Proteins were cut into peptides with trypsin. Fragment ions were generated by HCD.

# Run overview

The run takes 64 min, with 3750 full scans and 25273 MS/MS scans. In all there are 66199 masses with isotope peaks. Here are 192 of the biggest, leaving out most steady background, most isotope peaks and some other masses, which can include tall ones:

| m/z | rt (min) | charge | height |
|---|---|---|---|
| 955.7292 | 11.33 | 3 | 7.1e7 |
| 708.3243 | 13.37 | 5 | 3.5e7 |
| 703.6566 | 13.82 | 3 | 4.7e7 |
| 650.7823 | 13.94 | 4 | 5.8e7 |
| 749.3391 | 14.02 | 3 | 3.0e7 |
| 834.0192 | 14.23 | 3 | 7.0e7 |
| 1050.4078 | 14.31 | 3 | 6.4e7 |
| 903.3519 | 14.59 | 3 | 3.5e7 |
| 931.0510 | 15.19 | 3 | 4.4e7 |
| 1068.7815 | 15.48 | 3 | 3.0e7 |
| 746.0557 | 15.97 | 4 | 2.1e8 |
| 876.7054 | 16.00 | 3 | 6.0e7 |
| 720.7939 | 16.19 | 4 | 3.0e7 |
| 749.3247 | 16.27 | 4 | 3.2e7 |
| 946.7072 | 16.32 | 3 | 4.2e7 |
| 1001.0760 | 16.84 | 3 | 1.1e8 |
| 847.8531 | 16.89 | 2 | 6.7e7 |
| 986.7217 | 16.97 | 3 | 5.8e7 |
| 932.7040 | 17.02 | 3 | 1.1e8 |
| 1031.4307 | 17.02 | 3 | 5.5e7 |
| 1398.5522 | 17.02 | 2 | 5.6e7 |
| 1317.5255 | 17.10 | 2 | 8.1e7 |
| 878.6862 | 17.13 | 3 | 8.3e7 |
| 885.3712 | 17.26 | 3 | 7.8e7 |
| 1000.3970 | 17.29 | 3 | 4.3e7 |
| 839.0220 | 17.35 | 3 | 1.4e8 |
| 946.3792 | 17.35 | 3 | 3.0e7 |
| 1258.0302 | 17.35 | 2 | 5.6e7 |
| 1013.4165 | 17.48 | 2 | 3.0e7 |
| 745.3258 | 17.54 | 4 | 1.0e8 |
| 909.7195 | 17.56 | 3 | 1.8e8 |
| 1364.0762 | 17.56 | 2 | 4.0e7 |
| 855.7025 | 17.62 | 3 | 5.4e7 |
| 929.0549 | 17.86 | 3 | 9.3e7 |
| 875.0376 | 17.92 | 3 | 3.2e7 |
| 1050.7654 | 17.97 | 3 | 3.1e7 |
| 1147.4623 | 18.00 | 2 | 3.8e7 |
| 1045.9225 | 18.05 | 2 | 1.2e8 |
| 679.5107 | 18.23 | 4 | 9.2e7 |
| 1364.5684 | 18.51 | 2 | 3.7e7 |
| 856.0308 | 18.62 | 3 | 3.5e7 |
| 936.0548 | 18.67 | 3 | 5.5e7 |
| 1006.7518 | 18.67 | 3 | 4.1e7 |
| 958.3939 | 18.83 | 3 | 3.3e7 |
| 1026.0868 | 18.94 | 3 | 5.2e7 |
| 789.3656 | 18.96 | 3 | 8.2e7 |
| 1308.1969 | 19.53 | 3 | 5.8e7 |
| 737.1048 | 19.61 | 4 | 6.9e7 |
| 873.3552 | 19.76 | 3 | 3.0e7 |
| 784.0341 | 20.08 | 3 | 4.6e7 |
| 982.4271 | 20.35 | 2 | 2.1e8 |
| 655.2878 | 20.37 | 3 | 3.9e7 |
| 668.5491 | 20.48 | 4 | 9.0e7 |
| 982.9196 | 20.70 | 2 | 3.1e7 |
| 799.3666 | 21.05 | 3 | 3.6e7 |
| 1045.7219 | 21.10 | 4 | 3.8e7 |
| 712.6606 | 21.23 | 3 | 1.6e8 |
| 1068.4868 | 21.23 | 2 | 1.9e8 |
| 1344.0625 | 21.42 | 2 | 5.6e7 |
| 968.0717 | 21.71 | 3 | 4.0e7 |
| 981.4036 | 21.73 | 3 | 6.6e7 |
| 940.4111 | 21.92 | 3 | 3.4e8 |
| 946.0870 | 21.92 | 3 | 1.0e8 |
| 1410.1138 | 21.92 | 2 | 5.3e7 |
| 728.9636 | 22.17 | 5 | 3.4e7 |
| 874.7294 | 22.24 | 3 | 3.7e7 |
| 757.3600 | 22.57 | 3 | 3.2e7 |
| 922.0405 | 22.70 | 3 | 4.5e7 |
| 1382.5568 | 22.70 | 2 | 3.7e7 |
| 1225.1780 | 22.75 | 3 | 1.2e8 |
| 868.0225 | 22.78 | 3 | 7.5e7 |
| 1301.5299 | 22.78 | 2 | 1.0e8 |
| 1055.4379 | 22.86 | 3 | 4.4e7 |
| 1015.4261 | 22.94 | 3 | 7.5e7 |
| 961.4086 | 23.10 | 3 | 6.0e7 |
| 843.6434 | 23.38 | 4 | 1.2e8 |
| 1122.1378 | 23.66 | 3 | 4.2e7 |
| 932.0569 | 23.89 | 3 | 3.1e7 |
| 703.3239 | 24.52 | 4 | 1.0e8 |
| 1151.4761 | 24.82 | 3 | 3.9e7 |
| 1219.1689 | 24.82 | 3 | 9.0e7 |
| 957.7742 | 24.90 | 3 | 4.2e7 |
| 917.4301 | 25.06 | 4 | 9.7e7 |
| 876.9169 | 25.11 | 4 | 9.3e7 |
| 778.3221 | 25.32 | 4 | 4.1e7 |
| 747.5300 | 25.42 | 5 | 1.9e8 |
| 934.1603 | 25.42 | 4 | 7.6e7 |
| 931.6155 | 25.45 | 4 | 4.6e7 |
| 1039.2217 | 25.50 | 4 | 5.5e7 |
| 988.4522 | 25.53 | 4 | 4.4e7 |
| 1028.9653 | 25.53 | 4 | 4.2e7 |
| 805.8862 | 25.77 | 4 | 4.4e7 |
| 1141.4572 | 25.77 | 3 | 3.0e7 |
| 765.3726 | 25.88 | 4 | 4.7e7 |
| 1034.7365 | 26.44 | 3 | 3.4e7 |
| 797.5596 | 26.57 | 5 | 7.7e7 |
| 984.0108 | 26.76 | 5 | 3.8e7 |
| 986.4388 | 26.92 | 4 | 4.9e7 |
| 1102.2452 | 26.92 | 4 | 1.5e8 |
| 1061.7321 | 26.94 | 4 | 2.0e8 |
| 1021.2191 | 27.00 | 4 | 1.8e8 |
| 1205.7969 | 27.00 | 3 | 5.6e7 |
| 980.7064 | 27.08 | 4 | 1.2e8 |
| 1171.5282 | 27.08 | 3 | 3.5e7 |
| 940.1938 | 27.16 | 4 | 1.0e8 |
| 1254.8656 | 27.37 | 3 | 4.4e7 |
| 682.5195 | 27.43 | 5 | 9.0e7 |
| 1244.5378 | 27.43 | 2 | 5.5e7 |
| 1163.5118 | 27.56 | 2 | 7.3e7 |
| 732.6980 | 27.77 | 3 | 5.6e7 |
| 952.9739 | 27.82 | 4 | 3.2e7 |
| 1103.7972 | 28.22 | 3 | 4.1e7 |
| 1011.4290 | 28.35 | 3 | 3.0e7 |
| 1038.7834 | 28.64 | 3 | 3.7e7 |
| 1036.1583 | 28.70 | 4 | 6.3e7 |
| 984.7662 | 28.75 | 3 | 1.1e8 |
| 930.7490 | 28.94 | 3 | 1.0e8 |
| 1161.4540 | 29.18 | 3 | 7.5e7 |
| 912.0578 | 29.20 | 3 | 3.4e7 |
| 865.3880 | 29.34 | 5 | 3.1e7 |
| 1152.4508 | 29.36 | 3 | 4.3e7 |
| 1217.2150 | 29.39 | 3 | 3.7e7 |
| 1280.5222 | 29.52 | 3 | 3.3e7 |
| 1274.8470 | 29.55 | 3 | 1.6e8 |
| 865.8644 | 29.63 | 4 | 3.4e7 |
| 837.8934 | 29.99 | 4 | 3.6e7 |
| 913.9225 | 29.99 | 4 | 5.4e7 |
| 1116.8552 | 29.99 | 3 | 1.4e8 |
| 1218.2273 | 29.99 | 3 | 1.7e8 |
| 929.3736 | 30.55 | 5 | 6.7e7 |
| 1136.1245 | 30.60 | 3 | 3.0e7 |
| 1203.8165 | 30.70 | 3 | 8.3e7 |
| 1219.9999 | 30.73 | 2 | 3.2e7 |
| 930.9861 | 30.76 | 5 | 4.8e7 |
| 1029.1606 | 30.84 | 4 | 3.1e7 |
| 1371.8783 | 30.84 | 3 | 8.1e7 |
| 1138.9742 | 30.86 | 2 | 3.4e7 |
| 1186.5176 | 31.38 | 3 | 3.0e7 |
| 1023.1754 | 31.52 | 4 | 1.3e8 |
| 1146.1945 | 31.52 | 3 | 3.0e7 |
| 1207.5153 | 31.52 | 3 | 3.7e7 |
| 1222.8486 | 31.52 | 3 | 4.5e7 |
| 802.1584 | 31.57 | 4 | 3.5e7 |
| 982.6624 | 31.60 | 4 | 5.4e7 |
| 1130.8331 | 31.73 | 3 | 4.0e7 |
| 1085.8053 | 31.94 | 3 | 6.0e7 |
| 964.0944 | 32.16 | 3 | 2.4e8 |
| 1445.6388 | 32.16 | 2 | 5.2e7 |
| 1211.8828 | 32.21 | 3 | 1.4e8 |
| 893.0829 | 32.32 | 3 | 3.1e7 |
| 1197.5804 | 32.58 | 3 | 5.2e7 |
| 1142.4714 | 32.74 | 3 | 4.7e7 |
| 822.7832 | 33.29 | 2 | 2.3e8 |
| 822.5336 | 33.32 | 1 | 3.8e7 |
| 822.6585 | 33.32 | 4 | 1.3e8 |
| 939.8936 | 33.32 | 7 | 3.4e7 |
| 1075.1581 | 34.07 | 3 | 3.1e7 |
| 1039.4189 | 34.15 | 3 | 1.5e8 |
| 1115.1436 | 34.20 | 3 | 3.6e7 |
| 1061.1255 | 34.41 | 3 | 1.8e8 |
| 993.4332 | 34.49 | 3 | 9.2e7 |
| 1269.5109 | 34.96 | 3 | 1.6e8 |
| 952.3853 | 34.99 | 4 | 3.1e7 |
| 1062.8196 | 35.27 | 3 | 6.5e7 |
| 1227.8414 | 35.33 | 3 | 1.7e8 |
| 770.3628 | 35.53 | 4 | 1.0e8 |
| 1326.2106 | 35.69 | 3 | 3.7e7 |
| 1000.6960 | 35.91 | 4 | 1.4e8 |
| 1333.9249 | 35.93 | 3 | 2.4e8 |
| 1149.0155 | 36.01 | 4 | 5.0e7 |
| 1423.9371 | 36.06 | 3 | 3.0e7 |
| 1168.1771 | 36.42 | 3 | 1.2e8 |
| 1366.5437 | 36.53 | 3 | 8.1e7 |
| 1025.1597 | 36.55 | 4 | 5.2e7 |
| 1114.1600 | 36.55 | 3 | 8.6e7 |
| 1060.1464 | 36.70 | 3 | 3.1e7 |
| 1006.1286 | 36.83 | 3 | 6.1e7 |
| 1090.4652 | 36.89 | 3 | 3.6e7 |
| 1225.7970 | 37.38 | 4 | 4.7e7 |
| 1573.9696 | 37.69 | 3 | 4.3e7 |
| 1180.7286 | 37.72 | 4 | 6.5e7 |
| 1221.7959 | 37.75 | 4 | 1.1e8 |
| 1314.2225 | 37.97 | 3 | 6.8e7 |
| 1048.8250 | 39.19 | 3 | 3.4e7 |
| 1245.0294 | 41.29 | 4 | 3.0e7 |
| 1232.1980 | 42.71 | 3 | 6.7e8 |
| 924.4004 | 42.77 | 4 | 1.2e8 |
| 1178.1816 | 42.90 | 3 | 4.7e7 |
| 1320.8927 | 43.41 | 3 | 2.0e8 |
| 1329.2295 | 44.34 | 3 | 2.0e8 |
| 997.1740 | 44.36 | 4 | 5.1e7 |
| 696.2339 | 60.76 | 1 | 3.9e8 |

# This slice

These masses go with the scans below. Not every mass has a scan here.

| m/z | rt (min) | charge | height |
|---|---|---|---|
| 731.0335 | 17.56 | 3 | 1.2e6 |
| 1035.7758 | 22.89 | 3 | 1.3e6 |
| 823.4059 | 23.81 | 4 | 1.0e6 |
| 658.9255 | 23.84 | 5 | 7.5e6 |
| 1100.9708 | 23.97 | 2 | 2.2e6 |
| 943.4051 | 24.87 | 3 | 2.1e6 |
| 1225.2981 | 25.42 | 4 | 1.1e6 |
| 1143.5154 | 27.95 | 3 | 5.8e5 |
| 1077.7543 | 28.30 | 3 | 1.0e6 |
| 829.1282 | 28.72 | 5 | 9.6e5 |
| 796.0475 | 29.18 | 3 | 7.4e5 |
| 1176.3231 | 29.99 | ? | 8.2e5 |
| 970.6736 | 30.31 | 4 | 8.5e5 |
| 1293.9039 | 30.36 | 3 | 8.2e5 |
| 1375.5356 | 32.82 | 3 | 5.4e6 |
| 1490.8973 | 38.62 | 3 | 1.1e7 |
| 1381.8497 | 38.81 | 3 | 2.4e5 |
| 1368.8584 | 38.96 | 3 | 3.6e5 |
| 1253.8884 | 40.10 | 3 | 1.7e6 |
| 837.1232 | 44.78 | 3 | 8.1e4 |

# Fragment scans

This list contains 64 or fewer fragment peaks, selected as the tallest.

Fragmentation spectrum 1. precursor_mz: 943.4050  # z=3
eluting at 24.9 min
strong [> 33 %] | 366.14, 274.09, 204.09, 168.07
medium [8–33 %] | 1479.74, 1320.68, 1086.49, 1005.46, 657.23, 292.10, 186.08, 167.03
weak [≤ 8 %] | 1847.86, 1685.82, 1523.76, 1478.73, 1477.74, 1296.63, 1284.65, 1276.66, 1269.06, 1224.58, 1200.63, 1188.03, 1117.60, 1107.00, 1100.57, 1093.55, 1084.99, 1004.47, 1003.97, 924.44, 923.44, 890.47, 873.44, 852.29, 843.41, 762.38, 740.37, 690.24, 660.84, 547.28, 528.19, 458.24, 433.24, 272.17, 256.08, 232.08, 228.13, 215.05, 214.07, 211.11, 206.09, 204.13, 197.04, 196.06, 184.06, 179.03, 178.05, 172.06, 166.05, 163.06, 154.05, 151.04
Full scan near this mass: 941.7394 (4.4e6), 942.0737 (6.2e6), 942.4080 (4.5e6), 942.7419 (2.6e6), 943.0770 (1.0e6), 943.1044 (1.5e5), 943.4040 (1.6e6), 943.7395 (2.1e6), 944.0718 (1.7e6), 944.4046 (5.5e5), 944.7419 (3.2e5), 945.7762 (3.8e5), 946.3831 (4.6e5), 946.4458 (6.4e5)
Sequence: VQPFN[Glycan:HexNAc3Hex5NeuAc1]VTQGK (confidence 0.90)
Identified fragments: 168.07 is HexNAc-2H2O, 186.08 is HexNAc-H2O, 204.09 is HexNAc, 204.13 is y2, 211.11 is b2-NH3, 228.13 is b2, 274.09 is NeuAc-H2O, 292.10 is NeuAc, 366.14 is HexHexNAc, 433.24 is y4, 458.24 is internal-PFNV, 528.19 is Hex2HexNAc, 657.23 is HexHexNAcNeuAc, 660.84 is Y1^2+, 762.38 is Y2^2+, 843.41 is Y3^2+, 873.44 is y8-NH3, 890.47 is y8, 924.44 is Y4^2+, 1005.46 is Y5^2+, 1117.60 is Y0, 1320.68 is Y1, 1523.76 is Y2, 1685.82 is Y3, 1847.86 is Y4

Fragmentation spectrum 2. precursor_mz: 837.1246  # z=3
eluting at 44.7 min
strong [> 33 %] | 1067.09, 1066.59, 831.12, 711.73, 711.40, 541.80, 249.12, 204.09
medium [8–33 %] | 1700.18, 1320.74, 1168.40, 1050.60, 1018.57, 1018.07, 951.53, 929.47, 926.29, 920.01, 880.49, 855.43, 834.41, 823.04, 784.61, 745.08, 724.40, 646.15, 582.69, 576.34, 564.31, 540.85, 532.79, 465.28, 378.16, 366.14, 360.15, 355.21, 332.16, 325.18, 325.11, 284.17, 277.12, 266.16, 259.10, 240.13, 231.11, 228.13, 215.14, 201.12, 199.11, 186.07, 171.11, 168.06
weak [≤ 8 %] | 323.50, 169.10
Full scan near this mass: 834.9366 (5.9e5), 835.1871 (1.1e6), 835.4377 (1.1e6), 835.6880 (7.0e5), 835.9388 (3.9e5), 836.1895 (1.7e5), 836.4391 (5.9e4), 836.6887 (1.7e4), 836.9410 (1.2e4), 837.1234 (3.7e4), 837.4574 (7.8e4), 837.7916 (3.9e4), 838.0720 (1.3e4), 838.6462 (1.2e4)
Sequence: EFTPPVQAAYQKVVAGVANALAHK (confidence 0.90)
Identified fragments: 228.13 is internal-VAG, 249.12 is a2, 259.10 is b2-H2O, 266.16 is y2-H2O, 277.12 is b2, 284.17 is y2, 325.18 is internal-PVQ, 355.21 is y3, 360.15 is b3-H2O, 378.16 is b3, 564.31 is internal-PPVQAA, 711.40 is y21^3+, 711.73 is y21^3+ isotope, 724.40 is y7, 745.08 is y22^3+, 831.12 is prec-H2O^3+, 880.49 is y9, 920.01 is y18^2+, 951.53 is y10, 1018.07 is y20^2+, 1018.57 is y20^2+ isotope, 1050.60 is y11, 1066.59 is y21^2+, 1067.09 is y21^2+ isotope

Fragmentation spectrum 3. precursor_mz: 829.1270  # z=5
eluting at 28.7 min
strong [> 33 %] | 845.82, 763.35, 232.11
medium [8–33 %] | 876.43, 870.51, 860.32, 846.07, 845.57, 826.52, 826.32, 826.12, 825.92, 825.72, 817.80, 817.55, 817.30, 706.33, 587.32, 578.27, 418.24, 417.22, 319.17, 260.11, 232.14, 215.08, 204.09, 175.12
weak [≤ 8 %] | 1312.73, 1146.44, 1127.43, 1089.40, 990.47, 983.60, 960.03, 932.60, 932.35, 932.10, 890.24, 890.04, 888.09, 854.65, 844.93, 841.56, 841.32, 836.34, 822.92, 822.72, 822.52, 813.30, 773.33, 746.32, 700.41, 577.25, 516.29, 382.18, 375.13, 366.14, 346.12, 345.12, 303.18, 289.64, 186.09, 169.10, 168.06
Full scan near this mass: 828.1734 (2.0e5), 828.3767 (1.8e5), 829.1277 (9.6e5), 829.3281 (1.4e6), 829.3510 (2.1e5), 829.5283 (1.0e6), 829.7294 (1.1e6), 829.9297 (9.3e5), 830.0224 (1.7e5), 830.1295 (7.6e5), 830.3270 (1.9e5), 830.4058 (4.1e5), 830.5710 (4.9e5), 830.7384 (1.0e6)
Sequence: C[Carbamidomethyl]VDGQC[Carbamidomethyl]IC[Carbamidomethyl]HEGFTGLDC[Carbamidomethyl]GQHSC[Carbamidomethyl]PSDC[Carbamidomethyl]NNLGQC[Carbamidomethyl]VSGR (confidence 0.90)
Identified fragments: 175.12 is y1, 186.09 is internal-GQ, 232.11 is a2, 232.14 is y2, 260.11 is b2, 289.64 is y5^2+, 319.17 is y3, 345.12 is internal-SC[Carbamidomethyl]P, 346.12 is internal-GQC[Carbamidomethyl], 375.13 is b3, 382.18 is y7^2+, 418.24 is y4, 578.27 is y5, 706.33 is y6, 746.32 is y7-NH3, 763.35 is y7, 773.33 is y14-H2O^2+, 825.72 is prec-NH3^5+, 825.92 is prec-NH3^5+ isotope, 826.12 is prec-NH3^5+ 2nd isotope, 826.32 is prec-NH3^5+ 3rd isotope, 860.32 is b22^3+, 876.43 is y8, 960.03 is b25^3+, 990.47 is y9, 1089.40 is b28^3+

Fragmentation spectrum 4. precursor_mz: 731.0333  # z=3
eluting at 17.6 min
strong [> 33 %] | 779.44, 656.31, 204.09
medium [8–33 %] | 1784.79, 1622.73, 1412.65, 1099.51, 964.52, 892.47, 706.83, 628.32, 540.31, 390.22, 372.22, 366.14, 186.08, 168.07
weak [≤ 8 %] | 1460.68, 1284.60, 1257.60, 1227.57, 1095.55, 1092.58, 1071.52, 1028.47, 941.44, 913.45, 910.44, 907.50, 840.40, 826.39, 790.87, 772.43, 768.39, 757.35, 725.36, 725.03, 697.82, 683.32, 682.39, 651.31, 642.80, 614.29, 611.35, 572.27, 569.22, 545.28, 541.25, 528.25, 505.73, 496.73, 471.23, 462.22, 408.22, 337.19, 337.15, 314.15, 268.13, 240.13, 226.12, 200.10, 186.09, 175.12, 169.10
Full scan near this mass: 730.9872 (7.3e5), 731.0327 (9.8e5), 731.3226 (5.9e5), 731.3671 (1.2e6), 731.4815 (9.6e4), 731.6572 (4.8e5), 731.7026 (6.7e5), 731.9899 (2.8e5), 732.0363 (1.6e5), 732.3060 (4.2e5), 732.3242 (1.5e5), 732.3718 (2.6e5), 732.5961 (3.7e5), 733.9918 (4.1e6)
Sequence: RQIEEAEDQANQTLARYR (confidence 0.90)
Identified fragments: 175.12 is y1, 314.15 is internal-QAN, 390.22 is y6^2+, 541.25 is b9-H2O^2+, 642.80 is b11^2+, 697.82 is b12-H2O^2+, 706.83 is b12^2+, 725.03 is prec-H2O^3+, 725.36 is prec-NH3^3+, 757.35 is b13^2+, 768.39 is y13^2+, 779.44 is y6, 840.40 is b15-H2O^2+, 907.50 is y7, 1071.52 is a9, 1092.58 is y9, 1099.51 is b9, 1284.60 is b11, 1412.65 is b12

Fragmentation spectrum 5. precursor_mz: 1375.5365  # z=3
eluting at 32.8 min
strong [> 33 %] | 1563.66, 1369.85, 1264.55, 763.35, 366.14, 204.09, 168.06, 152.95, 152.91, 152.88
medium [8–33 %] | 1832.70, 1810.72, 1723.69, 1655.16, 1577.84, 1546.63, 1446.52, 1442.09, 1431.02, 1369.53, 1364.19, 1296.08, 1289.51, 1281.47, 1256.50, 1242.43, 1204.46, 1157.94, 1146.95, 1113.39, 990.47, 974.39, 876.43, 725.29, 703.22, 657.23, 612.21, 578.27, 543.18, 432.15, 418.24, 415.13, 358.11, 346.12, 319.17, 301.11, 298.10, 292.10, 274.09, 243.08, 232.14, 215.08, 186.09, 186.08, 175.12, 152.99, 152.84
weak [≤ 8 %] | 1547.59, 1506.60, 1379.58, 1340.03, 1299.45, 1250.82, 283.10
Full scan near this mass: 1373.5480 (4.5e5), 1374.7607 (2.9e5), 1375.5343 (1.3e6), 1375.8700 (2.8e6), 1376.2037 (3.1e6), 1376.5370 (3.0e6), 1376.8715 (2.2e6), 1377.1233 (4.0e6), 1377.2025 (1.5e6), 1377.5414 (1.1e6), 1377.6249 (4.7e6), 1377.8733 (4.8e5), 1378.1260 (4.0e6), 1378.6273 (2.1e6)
Relative to scan 3, the neutral mass is about 17.01 Da lighter. Shared peaks include scan 3's y1, y2, y3, y4, y5, y7, y8 and y9.
Sequence: C[Pyro-carbamidomethyl]VDGQC[Carbamidomethyl]IC[Carbamidomethyl]HEGFTGLDC[Carbamidomethyl]GQHSC[Carbamidomethyl]PSDC[Carbamidomethyl]NNLGQC[Carbamidomethyl]VSGR (confidence 0.75)
Identified fragments: 175.12 is y1, 186.09 is internal-GQ, 215.08 is a2, 232.14 is y2, 243.08 is b2, 298.10 is internal-C[Carbamidomethyl]H, 301.11 is internal-DGQ, 319.17 is y3, 346.12 is internal-GQC[Carbamidomethyl], 358.11 is b3, 415.13 is b4, 418.24 is y4, 432.15 is internal-SC[Carbamidomethyl]PS, 543.18 is b5, 578.27 is y5, 703.22 is b6, 725.29 is y13-NH3^2+, 763.35 is y7, 876.43 is y8, 974.39 is y17^2+, 990.47 is y9, 1113.39 is b9, 1146.95 is y20^2+, 1157.94 is b20^2+, 1204.46 is y21^2+, 1242.43 is b10, 1256.50 is y33^3+, 1264.55 is y11, 1281.47 is b22^2+, 1289.51 is y23^2+, 1299.45 is b11, 1340.03 is y24^2+, 1369.53 is prec-H2O^3+, 1369.85 is prec-NH3^3+, 1379.58 is y12, 1431.02 is b25^2+, 1442.09 is y26^2+, 1446.52 is b12, 1506.60 is y27^2+, 1546.63 is y14-NH3, 1563.66 is y14, 1655.16 is y29^2+, 1723.69 is y15, 1810.72 is y16, 1832.70 is b16

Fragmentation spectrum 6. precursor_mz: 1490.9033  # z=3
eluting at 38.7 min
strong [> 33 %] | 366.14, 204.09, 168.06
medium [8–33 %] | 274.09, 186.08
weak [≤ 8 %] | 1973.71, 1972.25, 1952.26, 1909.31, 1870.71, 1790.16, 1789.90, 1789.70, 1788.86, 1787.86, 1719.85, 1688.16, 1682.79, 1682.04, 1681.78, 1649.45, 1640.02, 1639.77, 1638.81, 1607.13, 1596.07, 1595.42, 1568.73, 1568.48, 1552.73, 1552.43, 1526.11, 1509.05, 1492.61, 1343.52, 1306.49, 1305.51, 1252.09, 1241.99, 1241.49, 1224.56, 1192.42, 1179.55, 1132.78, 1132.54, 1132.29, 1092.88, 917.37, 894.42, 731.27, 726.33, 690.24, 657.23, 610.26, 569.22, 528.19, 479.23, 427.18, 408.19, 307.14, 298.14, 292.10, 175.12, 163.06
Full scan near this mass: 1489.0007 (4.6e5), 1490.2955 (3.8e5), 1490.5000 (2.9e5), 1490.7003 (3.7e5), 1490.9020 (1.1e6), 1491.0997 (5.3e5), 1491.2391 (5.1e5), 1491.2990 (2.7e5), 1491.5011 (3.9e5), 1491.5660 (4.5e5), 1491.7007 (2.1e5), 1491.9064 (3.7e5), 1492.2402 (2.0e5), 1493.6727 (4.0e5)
Sequence: not identified

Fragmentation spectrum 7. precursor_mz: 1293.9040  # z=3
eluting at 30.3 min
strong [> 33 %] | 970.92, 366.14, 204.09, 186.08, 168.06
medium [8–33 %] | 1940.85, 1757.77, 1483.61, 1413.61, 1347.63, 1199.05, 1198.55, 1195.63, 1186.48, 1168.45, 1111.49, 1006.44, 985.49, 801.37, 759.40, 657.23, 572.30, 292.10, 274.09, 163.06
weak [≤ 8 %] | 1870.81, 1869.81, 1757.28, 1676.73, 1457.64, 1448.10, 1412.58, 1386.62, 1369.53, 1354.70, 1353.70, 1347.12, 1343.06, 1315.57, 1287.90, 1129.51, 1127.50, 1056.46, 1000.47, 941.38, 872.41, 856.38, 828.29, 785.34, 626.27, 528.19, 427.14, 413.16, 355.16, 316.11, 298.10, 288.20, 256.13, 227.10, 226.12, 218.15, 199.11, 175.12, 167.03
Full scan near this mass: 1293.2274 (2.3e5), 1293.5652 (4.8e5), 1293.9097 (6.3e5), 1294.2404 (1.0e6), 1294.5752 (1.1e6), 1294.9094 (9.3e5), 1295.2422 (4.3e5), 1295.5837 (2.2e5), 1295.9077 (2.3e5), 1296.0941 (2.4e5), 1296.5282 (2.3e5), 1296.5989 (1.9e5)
Sequence: C[Carbamidomethyl]HESQGELSSAPEAPGTQ[Deamidated]EGPTC[Carbamidomethyl]DGTPLPEPGTSELR (confidence 0.55) / C[Carbamidomethyl]HESQGELSSAPEAPGTQEGPTC[Carbamidomethyl]DGTPLPEPGTSELR selected as M+1 (confidence 0.25)
The extra dalton could be deamidation or an isotope peak.
Identified fragments (first sequence): 175.12 is y1, 226.12 is internal-APG, 256.13 is internal-SAP, 288.20 is y2, 298.10 is b2, 316.11 is internal-Q[Deamidated]EG, 355.16 is internal-EAPG, 413.16 is internal-Q[Deamidated]EGP, 427.14 is b3, 759.40 is y7, 828.29 is b7, 941.38 is b8, 985.49 is y9, 1186.48 is b11, 1195.63 is y11, 1199.05 is y23^2+, 1287.90 is prec-H2O^3+, 1353.70 is y13, 1354.70 is y13 isotope, 1412.58 is b13, 1448.10 is b28^2+, 1483.61 is b14

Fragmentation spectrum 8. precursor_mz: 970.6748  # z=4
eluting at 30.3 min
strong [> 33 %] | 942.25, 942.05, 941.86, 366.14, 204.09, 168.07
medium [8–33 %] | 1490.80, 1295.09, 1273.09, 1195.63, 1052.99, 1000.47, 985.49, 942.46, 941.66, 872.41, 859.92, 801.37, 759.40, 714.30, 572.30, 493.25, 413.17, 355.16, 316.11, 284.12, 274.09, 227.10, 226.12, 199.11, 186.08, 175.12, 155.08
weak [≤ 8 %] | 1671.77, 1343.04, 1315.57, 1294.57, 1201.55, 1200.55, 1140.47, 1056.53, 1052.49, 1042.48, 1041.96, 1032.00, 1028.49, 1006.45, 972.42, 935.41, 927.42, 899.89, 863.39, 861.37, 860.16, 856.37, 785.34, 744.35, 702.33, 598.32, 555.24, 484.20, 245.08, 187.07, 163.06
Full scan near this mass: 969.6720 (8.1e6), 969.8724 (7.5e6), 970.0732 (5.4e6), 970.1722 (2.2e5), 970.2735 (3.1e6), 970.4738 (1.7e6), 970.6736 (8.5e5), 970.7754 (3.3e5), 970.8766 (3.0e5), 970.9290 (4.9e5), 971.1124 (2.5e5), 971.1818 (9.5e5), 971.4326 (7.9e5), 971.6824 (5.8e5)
Sequence: C[Carbamidomethyl]HESQ[Deamidated]GELSSAPEAPGTQEGPTC[Carbamidomethyl]DGTPLPEPGTSELR (confidence 0.30) / C[Carbamidomethyl]HESQGELSSAPEAPGTQ[Deamidated]EGPTC[Carbamidomethyl]DGTPLPEPGTSELR (confidence 0.25) / C[Carbamidomethyl]HESQGELSSAPEAPGTQEGPTC[Carbamidomethyl]DGTPLPEPGTSELR selected as M+1 (confidence 0.05)
The extra dalton could be deamidation or an isotope peak.
Identified fragments (first sequence): 175.12 is y1, 493.25 is y9^2+, 598.32 is y11^2+, 759.40 is y7, 861.37 is b17-H2O^2+, 942.46 is y18^2+, 985.49 is y9, 1195.63 is y11, 1343.04 is b26^2+

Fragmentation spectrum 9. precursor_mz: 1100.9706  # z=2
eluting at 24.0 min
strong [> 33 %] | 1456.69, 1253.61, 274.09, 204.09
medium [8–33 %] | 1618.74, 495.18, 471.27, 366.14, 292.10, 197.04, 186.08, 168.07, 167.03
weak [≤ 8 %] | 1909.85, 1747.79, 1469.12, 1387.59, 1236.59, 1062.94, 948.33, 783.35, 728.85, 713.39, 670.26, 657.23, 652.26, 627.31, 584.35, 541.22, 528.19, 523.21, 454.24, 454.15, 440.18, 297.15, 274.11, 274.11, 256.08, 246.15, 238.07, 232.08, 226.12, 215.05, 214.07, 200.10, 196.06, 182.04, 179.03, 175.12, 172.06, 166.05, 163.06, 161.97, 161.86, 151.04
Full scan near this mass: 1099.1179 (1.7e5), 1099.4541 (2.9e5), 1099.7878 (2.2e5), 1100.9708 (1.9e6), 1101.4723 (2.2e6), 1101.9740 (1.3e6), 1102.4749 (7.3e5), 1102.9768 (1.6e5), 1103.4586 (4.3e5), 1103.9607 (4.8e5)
Sequence: unknown

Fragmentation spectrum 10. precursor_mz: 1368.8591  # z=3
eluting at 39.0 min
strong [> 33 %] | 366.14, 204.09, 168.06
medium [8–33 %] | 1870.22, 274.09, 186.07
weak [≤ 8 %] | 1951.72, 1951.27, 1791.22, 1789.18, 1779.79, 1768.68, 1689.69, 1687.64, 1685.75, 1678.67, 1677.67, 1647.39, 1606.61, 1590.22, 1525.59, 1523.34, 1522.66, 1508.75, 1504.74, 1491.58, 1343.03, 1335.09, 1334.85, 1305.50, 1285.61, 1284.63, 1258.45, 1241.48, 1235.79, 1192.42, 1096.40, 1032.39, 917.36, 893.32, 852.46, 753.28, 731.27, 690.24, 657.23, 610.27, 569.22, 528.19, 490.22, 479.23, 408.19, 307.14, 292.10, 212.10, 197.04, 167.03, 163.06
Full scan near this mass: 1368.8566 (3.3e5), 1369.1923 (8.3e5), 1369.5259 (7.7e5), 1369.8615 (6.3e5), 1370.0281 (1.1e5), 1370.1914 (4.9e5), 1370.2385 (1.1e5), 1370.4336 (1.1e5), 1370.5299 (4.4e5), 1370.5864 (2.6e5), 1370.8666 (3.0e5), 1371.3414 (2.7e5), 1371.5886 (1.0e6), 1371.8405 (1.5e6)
Sequence: QENETWWLC[Carbamidomethyl]DC[Carbamidomethyl]FMATC[Carbamidomethyl]K carrying about 1826 Da of N-glycan of unsettled composition (confidence 0.90)
Identified fragments: 168.06 is HexNAc-2H2O, 186.07 is HexNAc-H2O, 204.09 is HexNAc, 307.14 is y2, 366.14 is HexHexNAc, 408.19 is y3, 479.23 is y4, 528.19 is Hex2HexNAc, 610.27 is y5, 917.36 is y7, 1032.39 is y8, 1192.42 is y9, 1241.48 is Y1^2+, 1305.50 is y10, 1343.03 is Y2^2+, 1491.58 is y11, 1677.67 is y12, 1678.67 is y12 isotope

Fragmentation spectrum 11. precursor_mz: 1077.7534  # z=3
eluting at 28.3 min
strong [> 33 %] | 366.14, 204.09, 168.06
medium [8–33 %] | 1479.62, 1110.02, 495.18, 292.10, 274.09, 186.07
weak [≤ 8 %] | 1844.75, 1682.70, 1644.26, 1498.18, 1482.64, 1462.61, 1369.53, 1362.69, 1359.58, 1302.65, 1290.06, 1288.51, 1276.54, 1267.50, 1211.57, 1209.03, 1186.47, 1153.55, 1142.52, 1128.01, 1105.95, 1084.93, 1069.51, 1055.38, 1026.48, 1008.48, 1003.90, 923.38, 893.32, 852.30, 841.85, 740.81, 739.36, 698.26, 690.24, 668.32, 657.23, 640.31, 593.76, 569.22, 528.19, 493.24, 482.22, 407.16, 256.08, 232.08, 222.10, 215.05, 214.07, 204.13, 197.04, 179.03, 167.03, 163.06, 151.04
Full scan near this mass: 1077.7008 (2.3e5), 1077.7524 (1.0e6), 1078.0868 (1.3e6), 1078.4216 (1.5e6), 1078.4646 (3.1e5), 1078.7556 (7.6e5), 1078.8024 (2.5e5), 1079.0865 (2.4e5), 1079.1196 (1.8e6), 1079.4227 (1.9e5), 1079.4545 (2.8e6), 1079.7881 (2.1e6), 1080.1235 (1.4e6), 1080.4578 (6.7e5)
Sequence: NNC[Carbamidomethyl]TFFSC[Carbamidomethyl]VK plus an N-glycan of composition HexNAc5Hex4NeuAc1 (+1954.704 Da), site not determined (confidence 0.90)
Identified fragments: 168.06 is HexNAc-2H2O, 186.07 is HexNAc-H2O, 204.09 is HexNAc, 274.09 is NeuAc-H2O, 292.10 is NeuAc, 366.14 is HexHexNAc, 493.24 is y4, 528.19 is Hex2HexNAc, 640.31 is y5, 657.23 is HexHexNAcNeuAc, 841.85 is Y2^2+, 1003.90 is Y4^2+, 1084.93 is Y5^2+, 1276.54 is Y0, 1479.62 is Y1, 1682.70 is Y2, 1844.75 is Y3

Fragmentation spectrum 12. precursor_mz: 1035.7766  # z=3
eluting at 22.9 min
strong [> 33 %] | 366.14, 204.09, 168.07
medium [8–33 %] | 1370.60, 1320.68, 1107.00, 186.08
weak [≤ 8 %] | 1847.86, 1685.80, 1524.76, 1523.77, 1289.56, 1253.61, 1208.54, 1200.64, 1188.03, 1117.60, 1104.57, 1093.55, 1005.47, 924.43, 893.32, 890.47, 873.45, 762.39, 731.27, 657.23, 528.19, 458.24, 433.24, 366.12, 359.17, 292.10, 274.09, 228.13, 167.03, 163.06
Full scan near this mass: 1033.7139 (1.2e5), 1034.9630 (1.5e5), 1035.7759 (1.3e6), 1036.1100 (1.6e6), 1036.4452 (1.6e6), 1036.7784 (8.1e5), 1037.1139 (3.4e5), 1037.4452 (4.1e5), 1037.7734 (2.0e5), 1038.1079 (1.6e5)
Sequence: VQPFNVTQGK with an N-glycan of about 1988 Da, composition not settled (confidence 0.90)
Identified fragments: 168.07 is HexNAc-2H2O, 186.08 is HexNAc-H2O, 204.09 is HexNAc, 228.13 is b2, 359.17 is internal-PFN, 366.14 is HexHexNAc, 433.24 is y4, 458.24 is internal-PFNV, 528.19 is Hex2HexNAc, 762.39 is Y2^2+, 873.45 is y8-NH3, 890.47 is y8, 924.43 is Y4^2+, 1005.47 is Y5^2+, 1117.60 is Y0, 1320.68 is Y1, 1523.77 is Y2, 1524.76 is Y2 isotope, 1685.80 is Y3, 1847.86 is Y4

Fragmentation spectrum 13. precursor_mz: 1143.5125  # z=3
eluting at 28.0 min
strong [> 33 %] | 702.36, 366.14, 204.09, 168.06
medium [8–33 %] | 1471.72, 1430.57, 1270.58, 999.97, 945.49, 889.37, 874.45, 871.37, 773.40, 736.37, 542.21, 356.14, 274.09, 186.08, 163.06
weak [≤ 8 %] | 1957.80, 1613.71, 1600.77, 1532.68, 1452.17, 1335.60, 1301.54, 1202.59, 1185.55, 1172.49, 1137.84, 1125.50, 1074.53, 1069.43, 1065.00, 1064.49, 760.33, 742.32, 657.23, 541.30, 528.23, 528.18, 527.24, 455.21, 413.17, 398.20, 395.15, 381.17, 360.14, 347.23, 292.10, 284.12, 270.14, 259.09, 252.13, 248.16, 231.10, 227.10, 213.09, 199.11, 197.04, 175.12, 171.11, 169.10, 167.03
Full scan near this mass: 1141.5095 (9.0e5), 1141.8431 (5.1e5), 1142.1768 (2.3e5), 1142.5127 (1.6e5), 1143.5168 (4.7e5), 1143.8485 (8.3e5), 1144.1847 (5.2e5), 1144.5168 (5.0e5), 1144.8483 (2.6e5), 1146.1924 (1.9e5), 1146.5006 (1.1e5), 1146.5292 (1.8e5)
Sequence: LSEEATEEPDAEEPATEEPTAQEATAPEEVTK (confidence 0.90)
Identified fragments: 248.16 is y2, 252.13 is internal-PAT-H2O, 270.14 is internal-PAT, 284.12 is internal-PDA, 347.23 is y3, 356.14 is internal-EEP, 360.14 is internal-TEE, 398.20 is internal-PTAQ, 413.17 is internal-EPDA, 455.21 is internal-PEEV, 527.24 is internal-PTAQE, 528.23 is internal-PATEE, 542.21 is internal-PDAEE, 702.36 is y6, 736.37 is y14^2+, 742.32 is b7-H2O, 760.33 is b7, 773.40 is y7, 871.37 is b8-H2O, 874.45 is y8, 889.37 is b8, 945.49 is y9, 999.97 is y19^2+, 1064.49 is y20^2+, 1065.00 is y20^2+ isotope, 1074.53 is y10, 1137.84 is prec-NH3^3+, 1172.49 is b11, 1185.55 is y11-NH3, 1202.59 is y11, 1270.58 is y24^2+, 1301.54 is b12, 1430.57 is b13, 1471.72 is y14, 1600.77 is y15, 1957.80 is b18

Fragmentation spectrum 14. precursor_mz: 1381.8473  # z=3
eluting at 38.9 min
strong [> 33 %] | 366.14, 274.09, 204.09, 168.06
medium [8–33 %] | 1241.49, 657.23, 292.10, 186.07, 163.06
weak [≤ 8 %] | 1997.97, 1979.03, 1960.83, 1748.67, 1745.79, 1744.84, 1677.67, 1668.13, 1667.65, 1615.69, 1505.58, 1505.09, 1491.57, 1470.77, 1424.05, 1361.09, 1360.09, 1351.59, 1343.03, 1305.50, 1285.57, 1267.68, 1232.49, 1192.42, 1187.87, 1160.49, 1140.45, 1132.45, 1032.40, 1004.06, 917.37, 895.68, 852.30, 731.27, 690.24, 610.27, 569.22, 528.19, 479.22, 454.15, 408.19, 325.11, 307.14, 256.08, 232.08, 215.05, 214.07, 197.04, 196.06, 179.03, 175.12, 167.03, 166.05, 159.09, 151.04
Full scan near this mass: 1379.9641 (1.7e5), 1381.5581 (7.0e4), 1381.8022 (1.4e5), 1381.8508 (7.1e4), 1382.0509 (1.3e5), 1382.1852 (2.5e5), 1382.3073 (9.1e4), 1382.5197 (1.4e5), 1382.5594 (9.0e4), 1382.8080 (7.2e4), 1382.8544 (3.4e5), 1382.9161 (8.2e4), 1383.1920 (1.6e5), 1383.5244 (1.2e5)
Sequence: QENETWWLC[Carbamidomethyl]DC[Carbamidomethyl]FMATC[Carbamidomethyl]K carrying about 1865 Da of N-glycan of unsettled composition (confidence 0.90)
Identified fragments: 159.09 is immonium W, 168.06 is HexNAc-2H2O, 186.07 is HexNAc-H2O, 204.09 is HexNAc, 307.14 is y2, 366.14 is HexHexNAc, 408.19 is y3, 479.22 is y4, 528.19 is Hex2HexNAc, 610.27 is y5, 895.68 is Y2^3+, 917.37 is y7, 1032.40 is y8, 1192.42 is y9, 1241.49 is Y1^2+, 1305.50 is y10, 1343.03 is Y2^2+, 1424.05 is Y3^2+, 1491.57 is y11, 1505.09 is Y4^2+, 1677.67 is y12

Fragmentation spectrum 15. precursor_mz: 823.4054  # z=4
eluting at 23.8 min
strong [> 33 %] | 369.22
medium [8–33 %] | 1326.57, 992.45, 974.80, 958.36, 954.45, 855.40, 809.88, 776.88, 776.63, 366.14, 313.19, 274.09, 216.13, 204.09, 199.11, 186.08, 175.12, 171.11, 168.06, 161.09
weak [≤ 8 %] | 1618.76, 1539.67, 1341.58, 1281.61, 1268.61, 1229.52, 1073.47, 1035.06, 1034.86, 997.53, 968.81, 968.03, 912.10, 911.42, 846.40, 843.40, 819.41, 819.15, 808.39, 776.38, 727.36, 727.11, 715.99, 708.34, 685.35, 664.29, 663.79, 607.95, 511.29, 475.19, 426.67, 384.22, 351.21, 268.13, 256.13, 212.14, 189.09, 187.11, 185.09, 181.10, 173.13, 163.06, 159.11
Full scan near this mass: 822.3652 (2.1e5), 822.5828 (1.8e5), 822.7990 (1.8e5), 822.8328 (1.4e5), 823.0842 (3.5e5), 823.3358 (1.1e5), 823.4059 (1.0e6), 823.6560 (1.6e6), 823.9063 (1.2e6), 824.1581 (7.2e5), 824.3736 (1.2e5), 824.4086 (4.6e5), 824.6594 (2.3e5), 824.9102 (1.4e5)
Sequence: STPTPSKPSSTPSKPTPGTKPPEC[Carbamidomethyl]PDFDPPR (confidence 0.90)
Identified fragments: 161.09 is a2, 175.12 is y1, 189.09 is b2, 256.13 is internal-TPG, 268.13 is b3-H2O, 313.19 is internal-PSK, 351.21 is y3-H2O, 369.22 is y3, 384.22 is internal-PGTK, 511.29 is internal-PTPSK, 663.79 is y11^2+, 664.29 is y11^2+ isotope, 708.34 is y19^3+, 776.38 is y29^4+, 776.63 is y29^4+ isotope, 776.88 is y29^4+ 2nd isotope, 819.15 is prec-NH3^4+, 819.41 is prec-NH3^4+ isotope, 843.40 is y7, 855.40 is y15^2+, 954.45 is y17^2+, 968.81 is y27^3+, 974.80 is b28^3+, 1229.52 is y10, 1326.57 is y11

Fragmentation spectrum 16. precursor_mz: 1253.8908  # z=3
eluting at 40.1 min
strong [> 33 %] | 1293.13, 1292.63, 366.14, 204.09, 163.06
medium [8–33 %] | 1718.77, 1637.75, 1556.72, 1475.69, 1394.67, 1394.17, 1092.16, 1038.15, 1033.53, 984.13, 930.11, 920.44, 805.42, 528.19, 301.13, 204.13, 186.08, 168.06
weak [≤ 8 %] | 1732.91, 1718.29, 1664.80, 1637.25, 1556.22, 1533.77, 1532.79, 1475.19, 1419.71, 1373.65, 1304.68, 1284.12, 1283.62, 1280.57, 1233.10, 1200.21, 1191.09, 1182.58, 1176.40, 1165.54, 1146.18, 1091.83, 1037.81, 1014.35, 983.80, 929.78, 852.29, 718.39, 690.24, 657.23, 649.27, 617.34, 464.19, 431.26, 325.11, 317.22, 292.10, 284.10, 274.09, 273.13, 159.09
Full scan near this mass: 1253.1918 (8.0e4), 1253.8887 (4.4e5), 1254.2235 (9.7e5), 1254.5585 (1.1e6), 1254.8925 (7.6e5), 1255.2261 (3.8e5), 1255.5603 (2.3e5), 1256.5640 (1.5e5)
Sequence: YHYNASLLDGTLLDSTWNLGK carrying about 1378 Da of N-glycan of unsettled composition (confidence 0.90)
Identified fragments: 159.09 is immonium W, 168.06 is HexNAc-2H2O, 186.08 is HexNAc-H2O, 204.09 is HexNAc, 204.13 is y2, 273.13 is a2, 301.13 is b2, 317.22 is y3, 366.14 is HexHexNAc, 431.26 is y4, 464.19 is b3, 528.19 is Hex2HexNAc, 617.34 is y5, 649.27 is b5, 718.39 is y6, 805.42 is y7, 920.44 is y8, 929.78 is Y2^3+, 930.11 is Y2^3+ isotope, 983.80 is Y3^3+, 984.13 is Y3^3+ isotope, 1033.53 is y9, 1037.81 is Y4^3+, 1038.15 is Y4^3+ isotope, 1091.83 is Y5^3+, 1092.16 is Y5^3+ isotope, 1191.09 is Y0^2+, 1292.63 is Y1^2+, 1293.13 is Y1^2+ isotope, 1304.68 is y12, 1394.17 is Y2^2+, 1394.67 is Y2^2+ isotope, 1419.71 is y13, 1475.19 is Y3^2+, 1475.69 is Y3^2+ isotope, 1532.79 is y14, 1556.22 is Y4^2+, 1556.72 is Y4^2+ isotope, 1637.25 is Y5^2+, 1637.75 is Y5^2+ isotope, 1732.91 is y16

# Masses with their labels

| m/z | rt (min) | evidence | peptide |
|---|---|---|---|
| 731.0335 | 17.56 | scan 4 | RQIEEAEDQANQTLARYR |
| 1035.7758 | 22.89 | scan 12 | VQPFNVTQGK carrying about 1988 Da of N-glycan of unsettled composition |
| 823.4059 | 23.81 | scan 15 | STPTPSKPSSTPSKPTPGTKPPEC[Carbamidomethyl]PDFDPPR |
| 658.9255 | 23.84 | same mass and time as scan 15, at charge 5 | STPTPSKPSSTPSKPTPGTKPPEC[Carbamidomethyl]PDFDPPR |
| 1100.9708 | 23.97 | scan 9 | unlabelled |
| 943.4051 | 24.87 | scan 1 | VQPFN[Glycan:HexNAc3Hex5NeuAc1]VTQGK |
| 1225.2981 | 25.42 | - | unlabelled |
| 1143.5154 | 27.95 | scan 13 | LSEEATEEPDAEEPATEEPTAQEATAPEEVTK |
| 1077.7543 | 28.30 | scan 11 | NNC[Carbamidomethyl]TFFSC[Carbamidomethyl]VK plus an N-glycan of composition HexNAc5Hex4NeuAc1 (+1954.704 Da), site not determined |
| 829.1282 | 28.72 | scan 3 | C[Carbamidomethyl]VDGQC[Carbamidomethyl]IC[Carbamidomethyl]HEGFTGLDC[Carbamidomethyl]GQHSC[Carbamidomethyl]PSDC[Carbamidomethyl]NNLGQC[Carbamidomethyl]VSGR |
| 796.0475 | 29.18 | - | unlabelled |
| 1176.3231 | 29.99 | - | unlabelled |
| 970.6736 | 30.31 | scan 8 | C[Carbamidomethyl]HESQ[Deamidated]GELSSAPEAPGTQEGPTC[Carbamidomethyl]DGTPLPEPGTSELR (only a guess) |
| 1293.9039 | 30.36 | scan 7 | C[Carbamidomethyl]HESQGELSSAPEAPGTQ[Deamidated]EGPTC[Carbamidomethyl]DGTPLPEPGTSELR (uncertain) |
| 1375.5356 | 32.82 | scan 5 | C[Pyro-carbamidomethyl]VDGQC[Carbamidomethyl]IC[Carbamidomethyl]HEGFTGLDC[Carbamidomethyl]GQHSC[Carbamidomethyl]PSDC[Carbamidomethyl]NNLGQC[Carbamidomethyl]VSGR (uncertain) |
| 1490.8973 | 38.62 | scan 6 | unlabelled |
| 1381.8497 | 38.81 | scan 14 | QENETWWLC[Carbamidomethyl]DC[Carbamidomethyl]FMATC[Carbamidomethyl]K carrying about 1865 Da of N-glycan of unsettled composition |
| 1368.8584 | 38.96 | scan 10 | QENETWWLC[Carbamidomethyl]DC[Carbamidomethyl]FMATC[Carbamidomethyl]K carrying about 1826 Da of N-glycan of unsettled composition |
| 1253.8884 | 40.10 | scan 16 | YHYNASLLDGTLLDSTWNLGK, glycosylated (about 1378 Da of glycan, composition uncertain) |
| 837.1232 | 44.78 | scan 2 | EFTPPVQAAYQKVVAGVANALAHK |